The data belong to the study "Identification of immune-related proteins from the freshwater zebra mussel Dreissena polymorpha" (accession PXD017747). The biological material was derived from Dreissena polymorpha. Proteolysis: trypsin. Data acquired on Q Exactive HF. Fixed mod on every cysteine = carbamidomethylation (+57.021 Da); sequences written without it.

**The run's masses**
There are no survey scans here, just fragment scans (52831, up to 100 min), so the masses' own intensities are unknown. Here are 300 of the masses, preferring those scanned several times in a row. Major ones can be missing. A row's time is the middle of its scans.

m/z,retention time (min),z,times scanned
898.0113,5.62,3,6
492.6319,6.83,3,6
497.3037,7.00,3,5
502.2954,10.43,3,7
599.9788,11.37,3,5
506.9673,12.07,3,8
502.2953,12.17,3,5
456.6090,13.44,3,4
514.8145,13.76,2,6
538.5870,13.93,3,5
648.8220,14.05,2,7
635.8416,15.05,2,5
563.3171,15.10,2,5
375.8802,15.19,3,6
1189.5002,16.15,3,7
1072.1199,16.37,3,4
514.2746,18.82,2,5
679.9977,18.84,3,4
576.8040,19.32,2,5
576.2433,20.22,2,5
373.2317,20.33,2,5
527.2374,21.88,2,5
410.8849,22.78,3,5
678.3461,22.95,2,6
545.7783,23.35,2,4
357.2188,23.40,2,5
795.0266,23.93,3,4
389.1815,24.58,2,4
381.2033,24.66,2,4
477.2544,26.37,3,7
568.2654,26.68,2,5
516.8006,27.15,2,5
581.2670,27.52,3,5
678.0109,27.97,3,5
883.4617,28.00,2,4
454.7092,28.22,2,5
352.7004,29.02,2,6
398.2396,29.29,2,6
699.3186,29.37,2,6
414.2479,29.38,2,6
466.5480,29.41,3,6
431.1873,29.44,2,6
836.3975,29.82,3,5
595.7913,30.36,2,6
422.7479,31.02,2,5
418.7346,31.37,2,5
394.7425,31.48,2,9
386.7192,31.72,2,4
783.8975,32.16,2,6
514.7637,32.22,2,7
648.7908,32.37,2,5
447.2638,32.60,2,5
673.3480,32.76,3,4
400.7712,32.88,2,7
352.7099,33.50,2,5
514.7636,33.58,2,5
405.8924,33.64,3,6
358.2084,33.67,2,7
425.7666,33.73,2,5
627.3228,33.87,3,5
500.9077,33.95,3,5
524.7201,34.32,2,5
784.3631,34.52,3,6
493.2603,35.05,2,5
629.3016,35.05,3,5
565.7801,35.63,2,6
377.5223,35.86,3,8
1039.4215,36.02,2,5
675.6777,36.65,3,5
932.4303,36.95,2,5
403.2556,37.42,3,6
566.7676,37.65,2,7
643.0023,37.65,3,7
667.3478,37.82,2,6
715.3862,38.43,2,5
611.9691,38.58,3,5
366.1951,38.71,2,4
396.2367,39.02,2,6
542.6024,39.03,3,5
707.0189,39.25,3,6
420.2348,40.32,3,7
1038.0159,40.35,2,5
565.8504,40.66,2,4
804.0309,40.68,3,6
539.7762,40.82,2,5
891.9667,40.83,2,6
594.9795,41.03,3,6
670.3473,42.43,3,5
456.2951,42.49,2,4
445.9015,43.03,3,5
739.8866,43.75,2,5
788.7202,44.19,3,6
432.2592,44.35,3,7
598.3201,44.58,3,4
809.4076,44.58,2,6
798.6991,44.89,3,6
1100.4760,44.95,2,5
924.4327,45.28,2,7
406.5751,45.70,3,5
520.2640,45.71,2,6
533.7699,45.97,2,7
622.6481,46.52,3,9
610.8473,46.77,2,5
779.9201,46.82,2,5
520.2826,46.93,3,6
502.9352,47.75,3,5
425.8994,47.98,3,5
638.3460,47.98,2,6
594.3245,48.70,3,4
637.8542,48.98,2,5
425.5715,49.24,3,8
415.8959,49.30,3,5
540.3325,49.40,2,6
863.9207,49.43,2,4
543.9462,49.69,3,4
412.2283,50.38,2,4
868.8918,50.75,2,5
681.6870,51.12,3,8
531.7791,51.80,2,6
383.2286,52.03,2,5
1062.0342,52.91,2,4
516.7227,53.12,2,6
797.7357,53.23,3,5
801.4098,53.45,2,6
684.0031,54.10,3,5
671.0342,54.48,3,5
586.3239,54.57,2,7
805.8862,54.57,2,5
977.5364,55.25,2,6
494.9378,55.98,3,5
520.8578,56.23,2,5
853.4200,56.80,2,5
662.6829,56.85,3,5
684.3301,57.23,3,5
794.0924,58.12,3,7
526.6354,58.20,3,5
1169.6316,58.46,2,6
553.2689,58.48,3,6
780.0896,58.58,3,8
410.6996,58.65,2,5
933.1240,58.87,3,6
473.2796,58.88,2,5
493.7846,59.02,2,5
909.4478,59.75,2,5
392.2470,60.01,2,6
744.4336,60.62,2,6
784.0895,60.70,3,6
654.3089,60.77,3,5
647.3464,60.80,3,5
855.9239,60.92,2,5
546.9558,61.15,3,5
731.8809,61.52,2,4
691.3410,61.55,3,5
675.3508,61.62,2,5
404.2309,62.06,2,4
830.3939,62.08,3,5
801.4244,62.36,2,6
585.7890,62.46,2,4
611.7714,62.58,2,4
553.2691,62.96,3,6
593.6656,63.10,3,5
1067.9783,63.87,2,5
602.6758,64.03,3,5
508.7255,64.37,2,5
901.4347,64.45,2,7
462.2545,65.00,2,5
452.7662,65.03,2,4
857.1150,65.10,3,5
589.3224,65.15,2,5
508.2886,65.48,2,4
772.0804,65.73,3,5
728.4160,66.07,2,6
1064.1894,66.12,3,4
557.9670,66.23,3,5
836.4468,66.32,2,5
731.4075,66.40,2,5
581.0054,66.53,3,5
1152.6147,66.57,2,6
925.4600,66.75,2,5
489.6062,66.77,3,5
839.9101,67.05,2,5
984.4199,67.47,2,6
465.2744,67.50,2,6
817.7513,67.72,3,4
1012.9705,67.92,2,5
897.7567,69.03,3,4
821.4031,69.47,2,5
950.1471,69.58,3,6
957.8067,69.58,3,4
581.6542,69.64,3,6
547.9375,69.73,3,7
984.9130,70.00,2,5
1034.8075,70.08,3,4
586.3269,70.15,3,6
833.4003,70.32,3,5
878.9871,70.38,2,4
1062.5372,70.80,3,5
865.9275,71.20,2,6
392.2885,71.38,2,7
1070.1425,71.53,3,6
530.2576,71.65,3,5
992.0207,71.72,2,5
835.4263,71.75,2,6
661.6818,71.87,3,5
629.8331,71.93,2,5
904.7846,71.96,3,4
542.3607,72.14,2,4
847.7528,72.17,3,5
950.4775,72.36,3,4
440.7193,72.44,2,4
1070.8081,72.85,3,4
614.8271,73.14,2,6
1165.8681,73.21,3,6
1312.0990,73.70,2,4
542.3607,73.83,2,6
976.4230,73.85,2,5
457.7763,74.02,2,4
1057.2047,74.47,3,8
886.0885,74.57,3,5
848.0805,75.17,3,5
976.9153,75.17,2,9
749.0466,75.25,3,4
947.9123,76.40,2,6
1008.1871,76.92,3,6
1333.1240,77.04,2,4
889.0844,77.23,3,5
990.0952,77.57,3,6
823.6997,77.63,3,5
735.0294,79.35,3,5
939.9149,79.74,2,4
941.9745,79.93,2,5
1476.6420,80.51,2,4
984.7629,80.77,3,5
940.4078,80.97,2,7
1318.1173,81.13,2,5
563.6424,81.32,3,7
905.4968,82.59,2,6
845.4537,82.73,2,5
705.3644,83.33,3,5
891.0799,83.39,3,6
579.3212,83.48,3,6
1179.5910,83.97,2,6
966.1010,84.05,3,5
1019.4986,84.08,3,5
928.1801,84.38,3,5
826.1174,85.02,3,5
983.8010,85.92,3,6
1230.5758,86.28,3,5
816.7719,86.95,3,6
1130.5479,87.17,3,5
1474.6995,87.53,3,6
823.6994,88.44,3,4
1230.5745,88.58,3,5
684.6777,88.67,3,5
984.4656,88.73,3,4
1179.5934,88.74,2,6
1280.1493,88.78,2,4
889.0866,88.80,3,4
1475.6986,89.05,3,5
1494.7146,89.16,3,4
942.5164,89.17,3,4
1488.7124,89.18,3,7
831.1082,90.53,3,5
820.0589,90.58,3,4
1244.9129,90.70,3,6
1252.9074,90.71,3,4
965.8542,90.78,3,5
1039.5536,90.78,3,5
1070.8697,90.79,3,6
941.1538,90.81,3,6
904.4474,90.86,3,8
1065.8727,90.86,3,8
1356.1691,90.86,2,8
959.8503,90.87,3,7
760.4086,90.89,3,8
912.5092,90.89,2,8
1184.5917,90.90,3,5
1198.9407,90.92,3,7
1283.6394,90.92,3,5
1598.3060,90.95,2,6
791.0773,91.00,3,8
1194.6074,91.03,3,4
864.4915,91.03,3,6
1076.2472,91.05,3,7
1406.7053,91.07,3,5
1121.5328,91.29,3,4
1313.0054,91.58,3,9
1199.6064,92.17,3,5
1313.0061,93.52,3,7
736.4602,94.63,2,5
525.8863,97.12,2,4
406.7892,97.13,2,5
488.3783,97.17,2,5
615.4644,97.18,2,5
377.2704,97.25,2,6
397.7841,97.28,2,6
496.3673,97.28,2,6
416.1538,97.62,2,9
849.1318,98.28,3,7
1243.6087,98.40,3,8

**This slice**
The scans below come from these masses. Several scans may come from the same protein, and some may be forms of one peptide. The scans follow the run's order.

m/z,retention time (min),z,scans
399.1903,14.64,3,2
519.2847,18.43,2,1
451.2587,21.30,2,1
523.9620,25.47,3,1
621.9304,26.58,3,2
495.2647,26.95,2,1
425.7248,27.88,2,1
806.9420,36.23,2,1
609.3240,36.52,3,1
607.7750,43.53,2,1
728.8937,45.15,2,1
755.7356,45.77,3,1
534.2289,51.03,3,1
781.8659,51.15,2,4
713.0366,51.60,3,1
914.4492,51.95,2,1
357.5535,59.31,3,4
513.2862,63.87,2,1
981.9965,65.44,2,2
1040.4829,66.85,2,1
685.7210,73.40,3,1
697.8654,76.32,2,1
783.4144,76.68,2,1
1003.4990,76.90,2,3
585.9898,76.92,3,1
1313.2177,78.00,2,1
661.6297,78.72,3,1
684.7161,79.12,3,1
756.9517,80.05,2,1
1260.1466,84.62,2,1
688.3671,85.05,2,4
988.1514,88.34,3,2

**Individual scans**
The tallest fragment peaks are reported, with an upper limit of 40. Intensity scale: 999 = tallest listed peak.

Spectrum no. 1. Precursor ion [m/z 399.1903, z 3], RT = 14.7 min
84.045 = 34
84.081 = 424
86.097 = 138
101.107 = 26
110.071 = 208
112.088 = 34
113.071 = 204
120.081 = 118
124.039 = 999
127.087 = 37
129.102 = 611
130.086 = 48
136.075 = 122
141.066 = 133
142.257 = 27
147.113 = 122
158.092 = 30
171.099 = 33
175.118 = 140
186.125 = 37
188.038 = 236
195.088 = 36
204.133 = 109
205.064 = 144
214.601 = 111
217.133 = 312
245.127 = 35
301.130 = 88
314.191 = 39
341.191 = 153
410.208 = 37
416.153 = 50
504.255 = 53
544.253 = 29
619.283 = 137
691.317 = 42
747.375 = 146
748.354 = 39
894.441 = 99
Identified fragments:
mz,ion
147.11,y1
204.13,y2
341.19,y3
171.10,y3(2+)
504.26,y4
619.28,y5
747.38,y6
894.44,y7
205.06,b2
129.10,y1-H2O
130.09,y1-NH3
186.13,y2-H2O
141.07,b2-CH4SO
416.15,DYH internal
544.25,KDYH internal
84.08,imm. K-NH3
101.11,imm. K
110.07,imm. H
120.08,imm. F
136.08,imm. Y
Proposed peptide: GM(ox)PFKDYHGK
Assignment confidence: 0.99

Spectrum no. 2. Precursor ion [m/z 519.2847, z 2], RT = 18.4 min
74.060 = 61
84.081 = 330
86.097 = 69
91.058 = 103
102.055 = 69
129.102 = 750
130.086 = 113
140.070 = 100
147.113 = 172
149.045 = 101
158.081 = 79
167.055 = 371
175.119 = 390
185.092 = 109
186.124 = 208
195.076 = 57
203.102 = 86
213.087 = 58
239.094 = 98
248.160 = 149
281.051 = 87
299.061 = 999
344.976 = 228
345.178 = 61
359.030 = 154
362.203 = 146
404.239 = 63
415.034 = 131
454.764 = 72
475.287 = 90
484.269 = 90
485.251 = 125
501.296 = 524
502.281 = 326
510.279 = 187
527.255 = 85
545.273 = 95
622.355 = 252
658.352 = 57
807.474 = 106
Identified fragments:
mz,ion
147.11,y1
248.16,y2
362.20,y3
475.29,y4
622.36,y5
807.47,y7
404.24,y7(2+)
454.76,y8(2+)
129.10,y1-H2O
130.09,y1-NH3
345.18,y3-NH3
213.09,b2-H2O
545.27,b5-H2O
658.35,b6-H2O
102.06,a1
203.10,a2
510.28,precursor-H2O(2+)
74.06,imm. T
84.08,imm. K-NH3
86.10,imm. L/I
Proposed peptide: ETGKFINTK
Assignment confidence: 0.99

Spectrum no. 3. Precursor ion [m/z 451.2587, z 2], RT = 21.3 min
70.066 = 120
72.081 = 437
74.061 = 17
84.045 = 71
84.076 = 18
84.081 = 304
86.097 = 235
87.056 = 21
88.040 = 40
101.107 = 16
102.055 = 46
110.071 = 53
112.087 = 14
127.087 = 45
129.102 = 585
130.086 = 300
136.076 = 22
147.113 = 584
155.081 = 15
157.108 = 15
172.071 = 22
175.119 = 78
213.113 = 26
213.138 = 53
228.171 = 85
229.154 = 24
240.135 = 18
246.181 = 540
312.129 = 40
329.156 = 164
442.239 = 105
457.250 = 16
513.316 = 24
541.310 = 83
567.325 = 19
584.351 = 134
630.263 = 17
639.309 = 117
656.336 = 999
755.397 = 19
Identified fragments:
mz,ion
147.11,y1
246.18,y2
329.16,b3
442.24,b4
541.31,b5
656.34,b6
755.40,b7
129.10,y1-H2O
130.09,y1-NH3
228.17,y2-H2O
229.15,y2-NH3
312.13,b3-NH3
213.11,b4-NH3(2+)
639.31,b6-NH3
513.32,a5
72.08,imm. V
84.08,imm. K-NH3
86.10,imm. L/I
88.04,imm. D
101.11,imm. K
112.09,imm. R-NH3
Proposed peptide: RGDIVDVK
Assignment confidence: 0.99

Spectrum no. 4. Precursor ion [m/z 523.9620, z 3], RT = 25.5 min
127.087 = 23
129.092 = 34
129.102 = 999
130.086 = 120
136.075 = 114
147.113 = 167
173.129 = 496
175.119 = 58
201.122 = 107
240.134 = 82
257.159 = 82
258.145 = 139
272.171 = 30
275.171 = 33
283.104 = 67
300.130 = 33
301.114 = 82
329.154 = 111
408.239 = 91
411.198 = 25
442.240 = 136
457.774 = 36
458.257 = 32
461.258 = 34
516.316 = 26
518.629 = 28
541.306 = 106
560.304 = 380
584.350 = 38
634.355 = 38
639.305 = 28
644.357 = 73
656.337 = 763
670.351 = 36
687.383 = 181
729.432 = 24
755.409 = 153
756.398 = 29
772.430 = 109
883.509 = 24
Compared with scan 3, this peptide measures about 668.36 Da heavier. Shared peaks include that scan's b3, b4, b5, b6, b7 and y1.
Identified fragments:
mz,ion
147.11,y1
275.17,y2
516.32,y5
687.38,y7
408.24,y8(2+)
457.77,y9(2+)
329.15,b3
442.24,b4
541.31,b5
656.34,b6
755.41,b7
883.51,b8
129.10,y1-H2O
130.09,y1-NH3
257.16,y2-H2O
258.15,y2-NH3
670.35,y7-NH3
639.31,b6-NH3
300.13,GNGA internal
Proposed peptide: RGDIVDVKGNGAIQK
Assignment confidence: 0.99

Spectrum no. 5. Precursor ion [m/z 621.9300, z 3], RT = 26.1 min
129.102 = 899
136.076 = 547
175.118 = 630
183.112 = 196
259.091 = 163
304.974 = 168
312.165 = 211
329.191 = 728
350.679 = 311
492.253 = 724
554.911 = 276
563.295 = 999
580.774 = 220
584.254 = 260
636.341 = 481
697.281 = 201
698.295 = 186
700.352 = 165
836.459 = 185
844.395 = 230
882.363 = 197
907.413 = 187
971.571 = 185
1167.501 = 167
Identified fragments:
mz,ion
175.12,y1
329.19,y3
492.25,y4
563.30,y5
700.35,y6
350.68,y6(2+)
844.40,y8
1167.50,y10
584.25,y10(2+)
698.30,y12(2+)
697.28,b6
312.17,y3-NH3
259.09,EE internal
136.08,imm. Y
Proposed peptide: DSHEEVYCGSHAYPGR
Assignment confidence: 0.99

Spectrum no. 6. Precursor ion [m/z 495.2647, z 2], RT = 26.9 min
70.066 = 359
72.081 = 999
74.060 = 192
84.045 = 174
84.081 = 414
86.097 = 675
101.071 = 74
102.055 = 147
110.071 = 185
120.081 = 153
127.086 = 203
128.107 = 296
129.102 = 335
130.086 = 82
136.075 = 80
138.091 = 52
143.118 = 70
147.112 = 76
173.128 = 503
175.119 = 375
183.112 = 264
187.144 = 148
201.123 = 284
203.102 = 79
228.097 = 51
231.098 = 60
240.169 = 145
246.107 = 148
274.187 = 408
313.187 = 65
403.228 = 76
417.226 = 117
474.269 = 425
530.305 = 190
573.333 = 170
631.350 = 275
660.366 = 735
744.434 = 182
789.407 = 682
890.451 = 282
Identified fragments:
mz,ion
175.12,y1
274.19,y2
403.23,y3
474.27,y4
573.33,y5
660.37,y6
789.41,y7
890.45,y8
201.12,b2
183.11,b2-H2O
173.13,a2
203.10,TE-CO internal
231.10,TE internal
72.08,imm. V
74.06,imm. T
84.05,imm. E-H2O
102.06,imm. E
Proposed peptide: VTESVAEVR
Assignment confidence: 0.99

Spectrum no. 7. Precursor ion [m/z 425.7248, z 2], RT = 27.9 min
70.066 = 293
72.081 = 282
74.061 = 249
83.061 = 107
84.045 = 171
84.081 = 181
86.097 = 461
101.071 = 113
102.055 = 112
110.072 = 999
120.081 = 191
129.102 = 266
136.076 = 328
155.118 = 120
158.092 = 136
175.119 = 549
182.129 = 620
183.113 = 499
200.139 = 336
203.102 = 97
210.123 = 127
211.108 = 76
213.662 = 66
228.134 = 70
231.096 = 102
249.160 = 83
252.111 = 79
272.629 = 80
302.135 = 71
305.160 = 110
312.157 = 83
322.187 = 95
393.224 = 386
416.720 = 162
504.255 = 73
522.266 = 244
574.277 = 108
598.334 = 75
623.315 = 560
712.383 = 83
Identified fragments:
mz,ion
175.12,y1
322.19,y2
393.22,y3
522.27,y4
623.32,y5
312.16,y5(2+)
228.13,b2
158.09,y1-NH3
305.16,y2-NH3
504.26,y4-H2O
210.12,b2-H2O
211.11,b2-NH3
101.07,a1
200.14,a2
416.72,precursor-H2O(2+)
203.10,TE-CO internal
231.10,TE internal
302.14,TEA internal
72.08,imm. V
74.06,imm. T
84.05,imm. E-H2O
102.06,imm. E
120.08,imm. F
Proposed peptide: QVTEAFR
Assignment confidence: 0.99

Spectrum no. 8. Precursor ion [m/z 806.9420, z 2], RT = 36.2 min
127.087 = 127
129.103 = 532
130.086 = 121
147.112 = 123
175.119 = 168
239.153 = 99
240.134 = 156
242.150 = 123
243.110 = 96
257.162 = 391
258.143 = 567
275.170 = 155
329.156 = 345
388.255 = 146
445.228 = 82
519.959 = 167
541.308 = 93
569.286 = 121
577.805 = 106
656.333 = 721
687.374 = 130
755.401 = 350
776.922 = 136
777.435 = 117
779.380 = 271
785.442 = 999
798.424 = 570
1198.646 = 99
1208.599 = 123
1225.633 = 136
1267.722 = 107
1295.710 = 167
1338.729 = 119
Against scan 4, the neutral mass is about 43.01 Da heavier. Shared peaks include that scan's b3, b5, b6, b7, y1, y2 and y7.
Identified fragments:
mz,ion
147.11,y1
275.17,y2
388.26,y3
687.37,y7
329.16,b3
541.31,b5
656.33,b6
755.40,b7
577.81,b11(2+)
1225.63,b12
1338.73,b13
129.10,y1-H2O
130.09,y1-NH3
257.16,y2-H2O
258.14,y2-NH3
569.29,b11-NH3(2+)
1208.60,b12-NH3
798.42,precursor-NH3(2+)
242.15,IQ internal
243.11,NGA internal
Proposed peptide: RGDIVDVK(carb)GNGAIQK
Assignment confidence: 0.90

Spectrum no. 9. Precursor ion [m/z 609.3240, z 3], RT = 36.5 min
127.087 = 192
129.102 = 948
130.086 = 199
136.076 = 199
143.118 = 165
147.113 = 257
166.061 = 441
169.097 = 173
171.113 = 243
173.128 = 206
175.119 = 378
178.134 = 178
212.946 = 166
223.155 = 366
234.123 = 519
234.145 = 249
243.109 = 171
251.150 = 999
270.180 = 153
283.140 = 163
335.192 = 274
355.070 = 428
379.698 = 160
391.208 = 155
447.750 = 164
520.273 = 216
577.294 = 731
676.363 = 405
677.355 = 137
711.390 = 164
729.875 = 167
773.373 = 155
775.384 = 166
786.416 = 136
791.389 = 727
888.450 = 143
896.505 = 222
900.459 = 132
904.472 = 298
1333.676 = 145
Identified fragments:
mz,ion
147.11,y1
234.15,y2
335.19,y3
520.27,y6
577.29,y7
676.36,y8
791.39,y9
904.47,y10
1333.68,y14
251.15,b2
129.10,y1-H2O
130.09,y1-NH3
773.37,y9-H2O
379.70,b8-NH3(2+)
223.16,a2
169.10,PA internal
243.11,GGGA internal
283.14,PAN internal
Proposed peptide: LHGGKPANFLDVGGGATSK
Assignment confidence: 0.99

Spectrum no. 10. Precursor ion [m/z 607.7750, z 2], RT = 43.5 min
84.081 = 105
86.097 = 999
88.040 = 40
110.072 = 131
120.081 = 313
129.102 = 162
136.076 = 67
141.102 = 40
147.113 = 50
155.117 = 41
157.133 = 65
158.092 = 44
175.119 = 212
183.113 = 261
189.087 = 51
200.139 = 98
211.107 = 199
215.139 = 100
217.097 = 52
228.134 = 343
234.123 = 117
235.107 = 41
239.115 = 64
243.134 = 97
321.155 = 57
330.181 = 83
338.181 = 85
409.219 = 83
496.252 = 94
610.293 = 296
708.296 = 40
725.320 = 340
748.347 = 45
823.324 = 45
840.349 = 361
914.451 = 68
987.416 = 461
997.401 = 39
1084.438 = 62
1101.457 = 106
Identified fragments:
mz,ion
175.12,y1
338.18,y2
409.22,y3
496.25,y4
610.29,y5
725.32,y6
840.35,y7
987.42,y8
1101.46,y9
228.13,b2
158.09,y1-NH3
321.16,y2-NH3
708.30,y6-NH3
823.32,y7-NH3
1084.44,y9-NH3
211.11,b2-NH3
200.14,a2
235.11,AY internal
86.10,imm. L/I
88.04,imm. D
120.08,imm. F
136.08,imm. Y
Proposed peptide: LNFDDNSAYR
Assignment confidence: 0.99

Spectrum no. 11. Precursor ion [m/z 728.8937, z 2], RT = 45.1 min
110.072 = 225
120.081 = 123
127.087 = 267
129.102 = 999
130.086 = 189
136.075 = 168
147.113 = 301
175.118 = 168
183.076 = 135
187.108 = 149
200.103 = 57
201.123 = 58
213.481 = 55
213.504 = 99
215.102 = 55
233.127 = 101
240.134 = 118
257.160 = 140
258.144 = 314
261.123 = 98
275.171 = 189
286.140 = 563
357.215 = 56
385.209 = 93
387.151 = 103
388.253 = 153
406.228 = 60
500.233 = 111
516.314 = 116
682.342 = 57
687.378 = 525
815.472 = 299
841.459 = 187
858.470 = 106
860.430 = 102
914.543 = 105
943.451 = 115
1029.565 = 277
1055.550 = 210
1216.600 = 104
Compared with scan 8, the neutral mass is about 156.10 Da lighter. Recurring here: that scan's y1, y2, y3 and y7. Moved by the same mass: scan 8's b5 to 385.21 (b4 here), b6 to 500.23 (b5 here).
Identified fragments:
mz,ion
147.11,y1
275.17,y2
388.25,y3
516.31,y5
687.38,y7
286.14,b3
385.21,b4
500.23,b5
129.10,y1-H2O
130.09,y1-NH3
257.16,y2-H2O
841.46,y8-NH3
1055.55,y10-NH3
258.14,a3
357.22,a4
187.11,VD-CO internal
215.10,VD internal
Proposed peptide: GDIVDVK(carb)GNGAIQK
Assignment confidence: 0.65

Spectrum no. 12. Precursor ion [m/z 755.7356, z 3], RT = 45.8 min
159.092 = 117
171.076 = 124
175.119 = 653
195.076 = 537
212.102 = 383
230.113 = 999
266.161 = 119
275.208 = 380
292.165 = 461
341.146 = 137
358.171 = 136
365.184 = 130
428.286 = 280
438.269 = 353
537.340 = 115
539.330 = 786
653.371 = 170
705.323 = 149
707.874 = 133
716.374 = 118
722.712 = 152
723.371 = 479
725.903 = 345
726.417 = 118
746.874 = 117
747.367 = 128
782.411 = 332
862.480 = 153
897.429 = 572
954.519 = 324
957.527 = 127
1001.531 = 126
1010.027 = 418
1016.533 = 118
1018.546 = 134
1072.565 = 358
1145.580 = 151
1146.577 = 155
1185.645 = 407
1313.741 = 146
Identified fragments:
mz,ion
275.21,y2
438.27,y3
537.34,y4
957.53,y8
1072.57,y9
1185.65,y10
1313.74,y11
725.90,y12(2+)
954.52,y16(2+)
1018.55,y17(2+)
230.11,b2
358.17,b3
1010.03,y17-NH3(2+)
212.10,b2-H2O
341.15,b3-NH3
266.16,HK internal
292.17,YK internal
Proposed peptide: TQQTNIEHKLDTFTAVYKK
Assignment confidence: 0.99

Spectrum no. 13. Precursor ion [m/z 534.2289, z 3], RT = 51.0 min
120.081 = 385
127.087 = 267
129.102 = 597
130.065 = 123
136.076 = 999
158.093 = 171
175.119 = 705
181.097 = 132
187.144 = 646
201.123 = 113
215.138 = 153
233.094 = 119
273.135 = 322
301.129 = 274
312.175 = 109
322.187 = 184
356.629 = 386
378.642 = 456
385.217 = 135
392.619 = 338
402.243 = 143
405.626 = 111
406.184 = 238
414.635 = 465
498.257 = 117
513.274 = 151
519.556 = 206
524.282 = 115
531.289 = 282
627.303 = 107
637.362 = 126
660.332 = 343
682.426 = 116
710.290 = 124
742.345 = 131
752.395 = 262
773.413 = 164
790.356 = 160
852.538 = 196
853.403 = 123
Identified fragments:
mz,ion
175.12,y1
402.24,y3
531.29,y4
660.33,y5
773.41,y6
301.13,b2
414.64,b6(2+)
158.09,y1-NH3
385.22,y3-NH3
513.27,y4-H2O
405.63,b6-H2O(2+)
273.14,a2
136.08,imm. Y
Proposed peptide: HYWTSDIEENIR with a calcium ion in place of two protons (+37.947 Da); the site is not settled
Assignment confidence: 0.90

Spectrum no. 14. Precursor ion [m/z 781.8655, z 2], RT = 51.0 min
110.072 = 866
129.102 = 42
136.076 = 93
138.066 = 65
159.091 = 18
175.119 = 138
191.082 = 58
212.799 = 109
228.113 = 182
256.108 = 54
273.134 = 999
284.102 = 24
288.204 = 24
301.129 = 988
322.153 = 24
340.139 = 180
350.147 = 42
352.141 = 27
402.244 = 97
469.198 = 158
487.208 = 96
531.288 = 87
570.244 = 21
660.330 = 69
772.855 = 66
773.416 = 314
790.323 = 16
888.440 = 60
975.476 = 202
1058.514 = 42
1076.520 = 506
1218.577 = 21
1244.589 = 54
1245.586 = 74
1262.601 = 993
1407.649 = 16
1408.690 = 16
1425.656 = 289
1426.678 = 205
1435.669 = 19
Compared with scan 13, this peptide measures about 37.95 Da lighter. The peaks in common include that scan's b2, y1, y3, y4, y5 and y6.
Identified fragments:
mz,ion
175.12,y1
288.20,y2
402.24,y3
531.29,y4
660.33,y5
773.42,y6
888.44,y7
975.48,y8
1076.52,y9
1262.60,y10
1425.66,y11
301.13,b2
487.21,b3
1058.51,y9-H2O
1244.59,y10-H2O
1407.65,y11-H2O
469.20,b3-H2O
570.24,b4-H2O
273.13,a2
772.86,precursor-H2O(2+)
322.15,YW-CO internal
350.15,YW internal
110.07,imm. H
136.08,imm. Y
159.09,imm. W
1245.59,y10-H2O isotope
Proposed peptide: HYWTSDIEENIR
Assignment confidence: 0.99

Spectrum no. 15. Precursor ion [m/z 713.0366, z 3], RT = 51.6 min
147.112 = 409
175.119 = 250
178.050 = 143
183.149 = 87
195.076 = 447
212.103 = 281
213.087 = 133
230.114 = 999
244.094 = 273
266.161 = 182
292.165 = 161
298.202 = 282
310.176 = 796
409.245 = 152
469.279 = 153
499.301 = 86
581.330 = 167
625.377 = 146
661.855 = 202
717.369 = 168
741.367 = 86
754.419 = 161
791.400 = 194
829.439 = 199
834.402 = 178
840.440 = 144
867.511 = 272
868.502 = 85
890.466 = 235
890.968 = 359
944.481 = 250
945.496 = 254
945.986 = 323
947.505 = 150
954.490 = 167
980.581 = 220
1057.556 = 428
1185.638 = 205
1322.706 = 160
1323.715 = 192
Against scan 12, the neutral mass is about 128.10 Da lighter. Shared peaks include scan 12's b2. Shifted by that mass: that scan's y2 to 147.11 (y1 here), y3 to 310.18 (y2 here), y4 to 409.25 (y3 here), y8 to 829.44 (y7 here), y9 to 944.48 (y8 here).
Identified fragments:
mz,ion
147.11,y1
310.18,y2
409.25,y3
581.33,y5
829.44,y7
944.48,y8
1057.56,y9
1185.64,y10
1322.71,y11
661.86,y11(2+)
890.47,y15(2+)
954.49,y16(2+)
230.11,b2
292.17,y2-H2O
717.37,y12-H2O(2+)
945.50,y16-H2O(2+)
945.99,y16-NH3(2+)
212.10,b2-H2O
213.09,b2-NH3
266.16,HK internal
890.97,y15(2+) isotope
1323.72,y11 isotope
Proposed peptide: TQQTNIEHKLDTFTAVYK
Assignment confidence: 0.99

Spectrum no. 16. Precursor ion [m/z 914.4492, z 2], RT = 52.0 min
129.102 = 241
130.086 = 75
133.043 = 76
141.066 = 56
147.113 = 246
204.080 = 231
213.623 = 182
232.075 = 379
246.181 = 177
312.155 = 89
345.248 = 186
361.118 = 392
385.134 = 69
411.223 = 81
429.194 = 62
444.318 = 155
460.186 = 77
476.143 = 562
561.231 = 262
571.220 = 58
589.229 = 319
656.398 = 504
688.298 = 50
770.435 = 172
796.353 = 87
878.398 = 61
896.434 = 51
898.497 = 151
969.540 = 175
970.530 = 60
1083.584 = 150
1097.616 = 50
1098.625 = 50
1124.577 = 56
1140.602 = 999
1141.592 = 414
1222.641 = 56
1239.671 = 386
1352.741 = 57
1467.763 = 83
Identified fragments:
mz,ion
147.11,y1
246.18,y2
345.25,y3
444.32,y4
656.40,y6
770.44,y7
898.50,y8
969.54,y9
1083.58,y10
1140.60,y11
1239.67,y12
1352.74,y13
1467.76,y14
232.08,b2
361.12,b3
476.14,b4
589.23,b5
688.30,b6
129.10,y1-H2O
130.09,y1-NH3
1222.64,y12-NH3
571.22,b5-H2O
133.04,a1
204.08,a2
561.23,a5
312.16,PDV internal
411.22,PDVV internal
Proposed peptide: CAEDLVGNAQNPDVVVK
Assignment confidence: 0.99

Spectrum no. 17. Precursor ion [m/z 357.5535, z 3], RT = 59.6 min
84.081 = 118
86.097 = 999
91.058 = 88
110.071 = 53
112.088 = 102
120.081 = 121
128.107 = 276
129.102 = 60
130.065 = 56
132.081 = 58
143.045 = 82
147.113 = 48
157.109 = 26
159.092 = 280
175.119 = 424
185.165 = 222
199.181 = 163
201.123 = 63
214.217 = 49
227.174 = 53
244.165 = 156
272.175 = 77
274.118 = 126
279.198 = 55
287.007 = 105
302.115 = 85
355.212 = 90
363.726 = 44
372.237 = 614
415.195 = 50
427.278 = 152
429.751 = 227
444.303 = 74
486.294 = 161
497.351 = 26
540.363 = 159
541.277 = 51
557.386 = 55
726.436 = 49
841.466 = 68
Identified fragments:
mz,ion
175.12,y1
444.30,y3
557.39,y4
279.20,y4(2+)
372.24,y5(2+)
429.75,y6(2+)
486.29,y7(2+)
157.11,y1-H2O
427.28,y3-NH3
540.36,y4-NH3
726.44,y5-NH3
363.73,y5-NH3(2+)
841.47,y6-NH3
185.17,a2
199.18,II-CO internal
227.17,II internal
274.12,DW-CO internal
302.12,DW internal
415.20,LDW internal
86.10,imm. L/I
112.09,imm. R-NH3
159.09,imm. W
Proposed peptide: VLDWIIRR
Assignment confidence: 0.99

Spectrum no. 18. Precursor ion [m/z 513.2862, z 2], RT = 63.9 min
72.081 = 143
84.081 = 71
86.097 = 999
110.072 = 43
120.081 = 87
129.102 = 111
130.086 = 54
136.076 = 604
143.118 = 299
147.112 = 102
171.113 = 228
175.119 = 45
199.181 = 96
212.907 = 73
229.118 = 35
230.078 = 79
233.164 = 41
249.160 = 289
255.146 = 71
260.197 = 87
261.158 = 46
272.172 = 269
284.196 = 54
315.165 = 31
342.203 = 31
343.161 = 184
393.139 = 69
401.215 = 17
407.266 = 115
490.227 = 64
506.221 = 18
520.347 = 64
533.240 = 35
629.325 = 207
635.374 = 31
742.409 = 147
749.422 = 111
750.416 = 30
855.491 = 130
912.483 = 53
Identified fragments:
mz,ion
147.11,y1
260.20,y2
407.27,y3
520.35,y4
635.37,y5
749.42,y6
912.48,y7
506.22,b4
129.10,y1-H2O
130.09,y1-NH3
249.16,a2
229.12,DI internal
230.08,ND internal
233.16,IF-CO internal
261.16,IF internal
343.16,NDI internal
393.14,YND internal
490.23,NDIF internal
84.08,imm. K-NH3
86.10,imm. L/I
120.08,imm. F
136.08,imm. Y
Proposed peptide: LYNDIFLK
Assignment confidence: 0.99

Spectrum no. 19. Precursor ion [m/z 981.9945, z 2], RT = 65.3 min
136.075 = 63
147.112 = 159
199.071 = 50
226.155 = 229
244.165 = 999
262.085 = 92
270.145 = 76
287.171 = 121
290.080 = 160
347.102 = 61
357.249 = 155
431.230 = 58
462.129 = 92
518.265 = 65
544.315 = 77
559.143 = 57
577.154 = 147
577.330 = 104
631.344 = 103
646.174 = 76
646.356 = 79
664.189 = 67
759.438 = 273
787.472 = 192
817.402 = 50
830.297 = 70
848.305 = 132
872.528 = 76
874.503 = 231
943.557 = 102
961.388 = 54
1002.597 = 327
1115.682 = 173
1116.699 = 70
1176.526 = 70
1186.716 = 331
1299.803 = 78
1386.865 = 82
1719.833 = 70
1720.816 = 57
Identified fragments:
mz,ion
147.11,y1
244.17,y2
357.25,y3
577.33,y5
787.47,y7
874.50,y8
1002.60,y9
1115.68,y10
1186.72,y11
1299.80,y12
290.08,b2
347.10,b3
462.13,b4
577.15,b5
664.19,b6
848.31,b8
961.39,b9
1176.53,b11
1719.83,b16
226.16,y2-H2O
559.14,b5-H2O
646.17,b6-H2O
830.30,b8-H2O
262.09,a2
431.23,PIGY internal
544.32,PIGYL internal
136.08,imm. Y
Proposed peptide: CEGDDSIAIKSPIGYLPK
Assignment confidence: 0.99

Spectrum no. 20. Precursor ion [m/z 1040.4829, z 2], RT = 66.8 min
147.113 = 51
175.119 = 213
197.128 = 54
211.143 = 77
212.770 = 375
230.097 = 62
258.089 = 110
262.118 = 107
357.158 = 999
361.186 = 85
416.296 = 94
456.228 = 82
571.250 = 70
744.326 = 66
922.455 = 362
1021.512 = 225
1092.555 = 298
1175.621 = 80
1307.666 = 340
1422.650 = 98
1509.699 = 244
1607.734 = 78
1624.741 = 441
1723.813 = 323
Identified fragments:
mz,ion
175.12,y1
922.46,y8
1021.51,y9
1092.56,y10
1307.67,y12
1509.70,y14
1624.74,y15
1723.81,y16
258.09,b2
357.16,b3
456.23,b4
571.25,b5
1607.73,y15-NH3
230.10,a2
197.13,PV internal
Proposed peptide: CPVVDSDSQAVCAAQAFVR
Assignment confidence: 0.99

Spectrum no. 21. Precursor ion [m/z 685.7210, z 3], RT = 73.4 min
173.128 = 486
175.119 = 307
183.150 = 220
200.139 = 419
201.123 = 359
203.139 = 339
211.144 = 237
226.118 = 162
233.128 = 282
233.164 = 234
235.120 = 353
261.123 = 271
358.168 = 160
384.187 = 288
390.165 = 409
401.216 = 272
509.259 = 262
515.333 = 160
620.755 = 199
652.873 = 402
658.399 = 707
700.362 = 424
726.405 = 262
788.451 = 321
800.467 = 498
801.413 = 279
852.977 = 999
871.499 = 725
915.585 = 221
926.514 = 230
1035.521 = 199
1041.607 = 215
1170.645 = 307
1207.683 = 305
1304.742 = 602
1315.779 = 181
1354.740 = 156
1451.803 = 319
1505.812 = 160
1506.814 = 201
Identified fragments:
mz,ion
203.14,y2
200.14,b2
401.22,b4
1315.78,b12
658.40,b12(2+)
788.45,b14(2+)
852.98,b15(2+)
926.51,b16(2+)
384.19,b4-NH3
390.17,PYE internal
Proposed peptide: AKSNPPQILRPIPYEFIA isolated at M+1
Assignment confidence: 0.90

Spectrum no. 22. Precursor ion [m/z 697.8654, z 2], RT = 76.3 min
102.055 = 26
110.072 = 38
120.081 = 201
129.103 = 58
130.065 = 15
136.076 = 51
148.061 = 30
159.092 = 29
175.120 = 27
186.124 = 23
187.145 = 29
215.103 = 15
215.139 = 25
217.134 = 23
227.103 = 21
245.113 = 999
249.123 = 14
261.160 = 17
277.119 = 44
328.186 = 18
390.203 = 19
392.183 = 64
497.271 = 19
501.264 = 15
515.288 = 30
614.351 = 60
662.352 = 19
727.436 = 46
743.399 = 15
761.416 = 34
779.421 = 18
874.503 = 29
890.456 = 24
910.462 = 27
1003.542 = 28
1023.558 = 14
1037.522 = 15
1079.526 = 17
Identified fragments:
mz,ion
148.06,y1
245.11,y2
392.18,y3
215.14,b2
515.29,b5
614.35,b6
727.44,b7
874.50,b8
1003.54,b9
227.10,y2-H2O
497.27,b5-H2O
187.15,a2
186.12,GK internal
215.10,DV internal
249.12,FE-CO internal
261.16,IF internal
277.12,FE internal
328.19,DVI internal
390.20,IFE internal
102.06,imm. E
120.08,imm. F
Proposed peptide: LTGKDVIFEFPE
Assignment confidence: 0.99

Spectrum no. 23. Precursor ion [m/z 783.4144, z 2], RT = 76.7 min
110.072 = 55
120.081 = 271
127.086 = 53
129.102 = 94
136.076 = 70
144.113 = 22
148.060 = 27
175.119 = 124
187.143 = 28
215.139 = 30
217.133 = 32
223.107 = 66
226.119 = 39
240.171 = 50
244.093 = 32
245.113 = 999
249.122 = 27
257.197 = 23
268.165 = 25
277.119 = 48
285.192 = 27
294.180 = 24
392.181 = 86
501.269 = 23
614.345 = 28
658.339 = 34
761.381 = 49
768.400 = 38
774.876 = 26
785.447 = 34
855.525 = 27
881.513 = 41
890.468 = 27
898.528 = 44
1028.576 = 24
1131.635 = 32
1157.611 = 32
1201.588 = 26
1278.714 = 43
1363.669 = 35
Identified fragments:
mz,ion
148.06,y1
245.11,y2
392.18,y3
285.19,b2
785.45,b7
898.53,b8
268.17,b2-NH3
881.51,b8-NH3
1028.58,b9-NH3
1157.61,b10-NH3
144.11,a1
257.20,a2
187.14,LT-CO internal
215.14,LT internal
249.12,FE-CO internal
277.12,FE internal
120.08,imm. F
Proposed peptide: K(carb)LTGKDVIFEFPE
Assignment confidence: 0.15
Alternative assignments: KLTGK(carb)DVIFEFPE 0.10; (carb)-KLTGKDVIFEFPE 0.05

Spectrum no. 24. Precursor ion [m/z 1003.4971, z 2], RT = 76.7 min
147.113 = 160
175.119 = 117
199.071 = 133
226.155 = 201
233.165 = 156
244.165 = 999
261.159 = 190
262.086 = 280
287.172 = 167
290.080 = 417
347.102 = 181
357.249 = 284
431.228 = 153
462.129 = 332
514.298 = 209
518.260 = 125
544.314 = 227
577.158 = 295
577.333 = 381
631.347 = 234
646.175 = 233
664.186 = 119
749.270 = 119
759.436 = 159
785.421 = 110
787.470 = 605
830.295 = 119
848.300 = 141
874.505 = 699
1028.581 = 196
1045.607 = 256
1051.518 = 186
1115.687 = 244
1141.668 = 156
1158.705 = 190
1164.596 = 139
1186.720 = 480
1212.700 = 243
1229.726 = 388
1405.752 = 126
Relative to scan 19, this peptide measures about 43.01 Da heavier. Shared peaks include that scan's b6, b8, y1, y2, y3, y5, y7 and y8. Shifted by that mass: scan 19's y9 to 1045.61, y11 to 1229.73.
Identified fragments:
mz,ion
147.11,y1
244.17,y2
357.25,y3
577.33,y5
787.47,y7
874.51,y8
1045.61,y9
1229.73,y11
290.08,b2
347.10,b3
462.13,b4
577.16,b5
664.19,b6
848.30,b8
226.16,y2-H2O
1028.58,y9-NH3
514.30,y9-H2O(2+)
1141.67,y10-NH3
1212.70,y11-NH3
646.18,b6-H2O
830.30,b8-H2O
262.09,a2
431.23,PIGY internal
544.31,PIGYL internal
Proposed peptide: CEGDDSIAIK(carb)SPIGYLPK
Assignment confidence: 0.90

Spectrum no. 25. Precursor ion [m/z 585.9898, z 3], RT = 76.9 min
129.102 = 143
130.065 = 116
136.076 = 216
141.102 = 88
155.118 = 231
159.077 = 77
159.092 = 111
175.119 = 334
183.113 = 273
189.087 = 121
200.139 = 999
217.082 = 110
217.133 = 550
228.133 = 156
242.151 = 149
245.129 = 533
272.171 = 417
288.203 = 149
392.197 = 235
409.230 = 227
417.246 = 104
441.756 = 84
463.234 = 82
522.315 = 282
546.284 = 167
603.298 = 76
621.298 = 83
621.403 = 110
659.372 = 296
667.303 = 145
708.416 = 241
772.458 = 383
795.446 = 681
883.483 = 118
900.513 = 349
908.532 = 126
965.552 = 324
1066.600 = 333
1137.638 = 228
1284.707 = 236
Identified fragments:
mz,ion
175.12,y1
272.17,y2
409.23,y3
522.32,y4
708.42,y6
795.45,y7
908.53,y8
965.55,y9
1066.60,y10
1137.64,y11
1284.71,y12
228.13,b2
200.14,a2
159.08,TG internal
217.13,PF-CO internal
245.13,PF internal
392.20,PFF internal
463.23,PFFA internal
621.30,PFFATG internal
Proposed peptide: NLPFFATGISSVIHPR
Assignment confidence: 0.99

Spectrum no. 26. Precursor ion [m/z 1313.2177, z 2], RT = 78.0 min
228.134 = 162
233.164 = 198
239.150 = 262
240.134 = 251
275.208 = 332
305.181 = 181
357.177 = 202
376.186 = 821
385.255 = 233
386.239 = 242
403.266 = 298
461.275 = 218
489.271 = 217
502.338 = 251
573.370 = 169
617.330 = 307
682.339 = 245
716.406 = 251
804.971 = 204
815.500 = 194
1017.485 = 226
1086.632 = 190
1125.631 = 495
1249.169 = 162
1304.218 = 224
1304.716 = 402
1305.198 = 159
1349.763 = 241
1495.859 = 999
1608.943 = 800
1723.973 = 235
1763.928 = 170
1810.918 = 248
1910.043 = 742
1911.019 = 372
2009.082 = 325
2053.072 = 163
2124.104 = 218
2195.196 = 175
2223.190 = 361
Identified fragments:
mz,ion
275.21,y2
403.27,y3
502.34,y4
573.37,y5
815.50,y7
1086.63,y9
1495.86,y13
1608.94,y14
804.97,y14(2+)
1723.97,y15
1910.04,y17
2009.08,y18
1125.63,y20(2+)
376.19,b3
489.27,b4
617.33,b5
716.41,b6
1017.49,b9
1810.92,b16
2053.07,b18
2124.10,b19
2223.19,b20
385.26,y3-H2O
386.24,y3-NH3
233.16,a2
461.28,a4
1304.22,precursor-H2O(2+)
1304.72,precursor-NH3(2+)
228.13,QV internal
357.18,DLQ internal
Proposed peptide: FLDLQVGEDLPQAIRDELAVQKK
Assignment confidence: 0.99

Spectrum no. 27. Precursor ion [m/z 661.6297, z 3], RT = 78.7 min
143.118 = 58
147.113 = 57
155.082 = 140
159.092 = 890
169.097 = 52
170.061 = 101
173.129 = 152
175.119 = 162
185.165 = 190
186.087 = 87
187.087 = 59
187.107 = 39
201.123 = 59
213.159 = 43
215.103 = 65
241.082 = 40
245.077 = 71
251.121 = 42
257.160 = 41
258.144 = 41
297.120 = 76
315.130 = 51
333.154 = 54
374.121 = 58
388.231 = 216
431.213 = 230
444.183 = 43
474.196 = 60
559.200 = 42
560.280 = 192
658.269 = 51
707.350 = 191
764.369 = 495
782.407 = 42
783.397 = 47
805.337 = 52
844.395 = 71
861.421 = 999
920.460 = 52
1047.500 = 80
Identified fragments:
mz,ion
175.12,y1
388.23,y3
560.28,y5
707.35,y6
764.37,y7
861.42,y8
431.21,y8(2+)
1047.50,y9
215.10,b2
658.27,b6
805.34,b7
257.16,y2-NH3
844.40,y8-NH3
187.11,a2
155.08,PG internal
186.09,GQ internal
245.08,DE internal
297.12,EGQ-H2O internal
315.13,EGQ internal
333.15,GQF internal
374.12,DEE internal
474.20,PGFGD internal
159.09,imm. W
Proposed peptide: VDEEGQFMWPGFGDNVR
Assignment confidence: 0.99

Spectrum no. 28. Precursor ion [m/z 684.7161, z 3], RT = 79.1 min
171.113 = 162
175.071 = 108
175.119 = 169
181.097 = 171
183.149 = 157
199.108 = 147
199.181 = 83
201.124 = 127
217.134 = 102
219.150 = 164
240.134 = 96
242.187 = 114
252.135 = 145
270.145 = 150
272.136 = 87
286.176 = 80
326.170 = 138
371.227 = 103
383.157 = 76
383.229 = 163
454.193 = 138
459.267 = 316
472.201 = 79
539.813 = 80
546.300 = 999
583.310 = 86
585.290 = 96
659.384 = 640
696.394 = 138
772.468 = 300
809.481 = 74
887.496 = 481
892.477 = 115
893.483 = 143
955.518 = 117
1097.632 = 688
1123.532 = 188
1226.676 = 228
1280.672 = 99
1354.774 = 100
Identified fragments:
mz,ion
175.12,y1
459.27,y4
546.30,y5
659.38,y6
772.47,y7
887.50,y8
1097.63,y10
1226.68,y11
1354.77,y12
472.20,b5
585.29,b6
955.52,b9
1280.67,b12
272.14,y2-NH3
383.16,b4-H2O
454.19,b5-H2O
175.07,a2
171.11,GI internal
181.10,PT-H2O internal
199.11,PT internal
201.12,IS internal
242.19,IK internal
252.14,PTA-H2O internal
270.15,PTA internal
286.18,TAI internal
326.17,PID internal
371.23,IKE internal
383.23,PTAI internal
Proposed peptide: DSPTAIIKEPIDIISGINR
Assignment confidence: 0.99

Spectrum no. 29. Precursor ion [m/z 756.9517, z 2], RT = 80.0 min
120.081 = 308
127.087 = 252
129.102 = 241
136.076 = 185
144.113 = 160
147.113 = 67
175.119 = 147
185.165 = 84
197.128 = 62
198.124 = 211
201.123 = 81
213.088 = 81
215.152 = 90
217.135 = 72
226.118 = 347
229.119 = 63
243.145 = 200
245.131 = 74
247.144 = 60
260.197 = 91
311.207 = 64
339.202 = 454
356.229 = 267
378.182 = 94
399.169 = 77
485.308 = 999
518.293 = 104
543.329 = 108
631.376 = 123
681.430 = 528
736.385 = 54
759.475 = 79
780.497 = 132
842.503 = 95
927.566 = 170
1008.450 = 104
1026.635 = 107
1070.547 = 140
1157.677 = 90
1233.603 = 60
Identified fragments:
mz,ion
147.11,y1
260.20,y2
485.31,y4
681.43,y6
780.50,y7
927.57,y8
1026.64,y9
1157.68,y10
243.15,b2
356.23,b3
129.10,y1-H2O
226.12,b2-NH3
339.20,b3-NH3
144.11,a1
215.15,a2
197.13,VP internal
217.14,IM-CO internal
245.13,IM internal
247.14,VF internal
378.18,MVF internal
120.08,imm. F
Proposed peptide: K(carb)AIMVFVPVPQLK
Assignment confidence: 0.90

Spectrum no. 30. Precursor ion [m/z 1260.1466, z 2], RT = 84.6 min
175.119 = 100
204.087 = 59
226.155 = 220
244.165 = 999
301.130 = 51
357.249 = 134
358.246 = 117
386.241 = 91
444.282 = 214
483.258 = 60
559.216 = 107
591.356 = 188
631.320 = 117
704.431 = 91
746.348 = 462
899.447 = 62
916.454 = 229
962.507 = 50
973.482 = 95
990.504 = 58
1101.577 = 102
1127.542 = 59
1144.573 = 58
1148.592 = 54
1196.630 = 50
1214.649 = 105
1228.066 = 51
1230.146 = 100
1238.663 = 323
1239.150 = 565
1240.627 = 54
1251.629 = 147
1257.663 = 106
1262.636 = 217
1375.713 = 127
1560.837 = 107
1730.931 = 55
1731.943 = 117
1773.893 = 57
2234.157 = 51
Identified fragments:
mz,ion
244.17,y2
357.25,y3
444.28,y4
591.36,y5
704.43,y6
962.51,y8
1148.59,y9
1262.64,y10
1375.71,y11
386.24,b4
631.32,b6
746.35,b7
916.45,b9
973.48,b10
1144.57,b11
1257.66,b12
226.16,y2-H2O
483.26,b5-NH3
1127.54,b11-NH3
1240.63,b12-NH3
899.45,b16-H2O(2+)
358.25,a4
1251.63,precursor-NH3(2+)
301.13,NW internal
559.22,NWEE internal
Proposed peptide: KGSINMDGLGK(carb)INWEELFSLPK
Assignment confidence: 0.90

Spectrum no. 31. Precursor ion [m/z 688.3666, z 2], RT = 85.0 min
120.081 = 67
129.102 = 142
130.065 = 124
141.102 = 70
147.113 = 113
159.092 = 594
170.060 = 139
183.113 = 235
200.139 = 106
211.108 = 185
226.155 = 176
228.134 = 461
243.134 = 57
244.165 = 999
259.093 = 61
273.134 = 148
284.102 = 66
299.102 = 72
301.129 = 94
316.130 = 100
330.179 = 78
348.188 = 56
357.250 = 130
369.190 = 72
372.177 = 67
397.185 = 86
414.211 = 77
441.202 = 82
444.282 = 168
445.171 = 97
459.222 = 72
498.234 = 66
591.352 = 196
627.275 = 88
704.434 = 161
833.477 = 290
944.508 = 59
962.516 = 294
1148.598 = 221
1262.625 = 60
Compared with scan 30, this peptide measures about 1143.56 Da lighter. The peaks in common include scan 30's y2, y3, y4, y5, y6, y8 and y9.
Identified fragments:
mz,ion
147.11,y1
244.17,y2
357.25,y3
444.28,y4
591.35,y5
704.43,y6
833.48,y7
962.52,y8
1148.60,y9
228.13,b2
414.21,b3
129.10,y1-H2O
226.16,y2-H2O
944.51,y8-H2O
211.11,b2-NH3
397.19,b3-NH3
200.14,a2
243.13,EL internal
259.09,EE internal
273.13,NW-CO internal
301.13,NW internal
316.13,WE internal
372.18,EEL internal
445.17,WEE internal
120.08,imm. F
159.09,imm. W
Proposed peptide: INWEELFSLPK
Assignment confidence: 0.99

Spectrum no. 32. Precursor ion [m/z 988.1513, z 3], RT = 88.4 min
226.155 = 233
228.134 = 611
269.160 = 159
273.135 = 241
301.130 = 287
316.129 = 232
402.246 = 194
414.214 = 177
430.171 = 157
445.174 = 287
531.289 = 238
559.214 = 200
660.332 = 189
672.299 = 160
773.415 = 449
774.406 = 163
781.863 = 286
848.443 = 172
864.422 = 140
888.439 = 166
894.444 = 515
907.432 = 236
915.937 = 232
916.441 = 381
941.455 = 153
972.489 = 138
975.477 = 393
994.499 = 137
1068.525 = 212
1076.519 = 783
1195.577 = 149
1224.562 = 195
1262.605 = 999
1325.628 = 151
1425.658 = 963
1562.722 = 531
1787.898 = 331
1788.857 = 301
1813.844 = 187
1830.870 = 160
Against scan 14, the neutral mass is about 1399.72 Da heavier. The peaks in common include scan 14's y4, y5, y6, y7, y8, y9, y10 and y11.
Identified fragments:
mz,ion
402.25,y3
531.29,y4
660.33,y5
773.42,y6
888.44,y7
975.48,y8
1076.52,y9
1262.61,y10
1425.66,y11
1562.72,y12
781.86,y12(2+)
1830.87,y14
915.94,y14(2+)
972.49,y15(2+)
228.13,b2
414.21,b3
672.30,b5
994.50,b15(2+)
1813.84,y14-NH3
907.43,y14-NH3(2+)
269.16,PK(carb) internal
273.14,NW-CO internal
301.13,NW internal
316.13,WE internal
430.17,NWE internal
445.17,WEE internal
559.21,NWEE internal
916.44,y14(2+) isotope
Proposed peptide: INWEELFSLPK(carb)HYWTSDIEENIR
Assignment confidence: 0.85

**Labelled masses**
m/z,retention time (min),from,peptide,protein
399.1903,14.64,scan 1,GM(ox)PFKDYHGK,Large ribosomal subunit protein eL21 (A0A9D4QJP1)
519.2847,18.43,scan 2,ETGKFINTK,Large ribosomal subunit protein eL21 (A0A9D4QJP1)
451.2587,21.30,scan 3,RGDIVDVK,Large ribosomal subunit protein eL21 (A0A9D4QJP1)
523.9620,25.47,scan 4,RGDIVDVKGNGAIQK,Large ribosomal subunit protein eL21 (A0A9D4QJP1)
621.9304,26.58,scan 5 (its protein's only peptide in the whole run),DSHEEVYCGSHAYPGR,Golgi resident protein GCP60 (A0A9D4KU88) (rests on one peptide)
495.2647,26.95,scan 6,VTESVAEVR,"Succinate--CoA ligase [ADP-forming] subunit beta, mitochondrial (A0A9D4G698)"
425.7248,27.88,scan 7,QVTEAFR,"Succinate--CoA ligase [ADP-forming] subunit beta, mitochondrial (A0A9D4G698)"
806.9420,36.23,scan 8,RGDIVDVK(carb)GNGAIQK,Large ribosomal subunit protein eL21 (A0A9D4QJP1)
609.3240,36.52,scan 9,LHGGKPANFLDVGGGATSK,"Succinate--CoA ligase [ADP-forming] subunit beta, mitochondrial (A0A9D4G698)"
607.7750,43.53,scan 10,LNFDDNSAYR,"Succinate--CoA ligase [ADP-forming] subunit beta, mitochondrial (A0A9D4G698)"
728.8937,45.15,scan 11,GDIVDVK(carb)GNGAIQK (uncertain),"Large ribosomal subunit protein eL21 (A0A9D4QJP1), if the peptide is right"
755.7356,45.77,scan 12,TQQTNIEHKLDTFTAVYKK,40S ribosomal protein S7 (A0A9D3YB52)
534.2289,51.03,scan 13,"HYWTSDIEENIR and a calcium ion in place of two protons (+37.947 Da), position not fixed by the fragments",phosphoenolpyruvate carboxykinase (GTP) (A0A9D4E6I1)
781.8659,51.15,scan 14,HYWTSDIEENIR,phosphoenolpyruvate carboxykinase (GTP) (A0A9D4E6I1)
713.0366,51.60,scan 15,TQQTNIEHKLDTFTAVYK,40S ribosomal protein S7 (A0A9D3YB52)
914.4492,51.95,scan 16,CAEDLVGNAQNPDVVVK,"Succinate--CoA ligase [ADP-forming] subunit beta, mitochondrial (A0A9D4G698)"
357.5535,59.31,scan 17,VLDWIIRR,phosphoenolpyruvate carboxykinase (GTP) (A0A9D4E6I1)
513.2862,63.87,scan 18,LYNDIFLK,"Succinate--CoA ligase [ADP-forming] subunit beta, mitochondrial (A0A9D4G698)"
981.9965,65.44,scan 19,CEGDDSIAIKSPIGYLPK,phosphoenolpyruvate carboxykinase (GTP) (A0A9D4E6I1)
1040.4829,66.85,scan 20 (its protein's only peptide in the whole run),CPVVDSDSQAVCAAQAFVR,DZIP3-like HEPN domain-containing protein (A0A9D4IFE0) (rests on one peptide)
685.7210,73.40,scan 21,AKSNPPQILRPIPYEFIA isolated at M+1,Large ribosomal subunit protein eL21 (A0A9D4QJP1)
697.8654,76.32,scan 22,LTGKDVIFEFPE,40S ribosomal protein S7 (A0A9D3YB52)
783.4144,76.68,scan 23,K(carb)LTGKDVIFEFPE (only a guess),"40S ribosomal protein S7 (A0A9D3YB52), if the peptide is right"
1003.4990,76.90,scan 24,CEGDDSIAIK(carb)SPIGYLPK,phosphoenolpyruvate carboxykinase (GTP) (A0A9D4E6I1)
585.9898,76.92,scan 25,NLPFFATGISSVIHPR,coproporphyrinogen oxidase (A0A9D4CPU4)
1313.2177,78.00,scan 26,FLDLQVGEDLPQAIRDELAVQKK,phosphoenolpyruvate carboxykinase (GTP) (A0A9D4E6I1)
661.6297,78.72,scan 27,VDEEGQFMWPGFGDNVR,phosphoenolpyruvate carboxykinase (GTP) (A0A9D4E6I1)
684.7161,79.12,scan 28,DSPTAIIKEPIDIISGINR,"Succinate--CoA ligase [ADP-forming] subunit beta, mitochondrial (A0A9D4G698)"
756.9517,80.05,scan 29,K(carb)AIMVFVPVPQLK,40S ribosomal protein S7 (A0A9D3YB52)
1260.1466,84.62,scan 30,KGSINMDGLGK(carb)INWEELFSLPK,phosphoenolpyruvate carboxykinase (GTP) (A0A9D4E6I1)
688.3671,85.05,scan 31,INWEELFSLPK,phosphoenolpyruvate carboxykinase (GTP) (A0A9D4E6I1)
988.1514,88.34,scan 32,INWEELFSLPK(carb)HYWTSDIEENIR,phosphoenolpyruvate carboxykinase (GTP) (A0A9D4E6I1)

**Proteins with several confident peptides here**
- Scans 1, 2, 3, 4, 8 and 21: 5 peptides of Large ribosomal subunit protein eL21 (DPMN_107316, A0A9D4QJP1). These scans cover residues 36-60, 121-129 and 143-160 of its 160 residues. Scan 11 may belong here too.
- Scans 6, 7, 9, 10, 16, 18 and 28: 7 peptides of Succinate--CoA ligase [ADP-forming] subunit beta, mitochondrial (DPMN_137874, A0A9D4G698). These scans cover residues 57-65, 67-83, 183-201, 228-235, 261-270 and 323-348 of its 449 residues.
- Scans 12, 15, 22 and 29: 4 peptides of 40S ribosomal protein S7 (DPMN_084510, A0A9D3YB52). These scans cover residues 57-69 and 160-190 of its 190 residues. Scan 23 may belong here too.
- Scans 13, 14, 17, 19, 24, 26, 27, 30, 31 and 32: 8 peptides of phosphoenolpyruvate carboxykinase (GTP) (DPMN_174514, A0A9D4E6I1). These scans cover residues 539-638 of its 650 residues.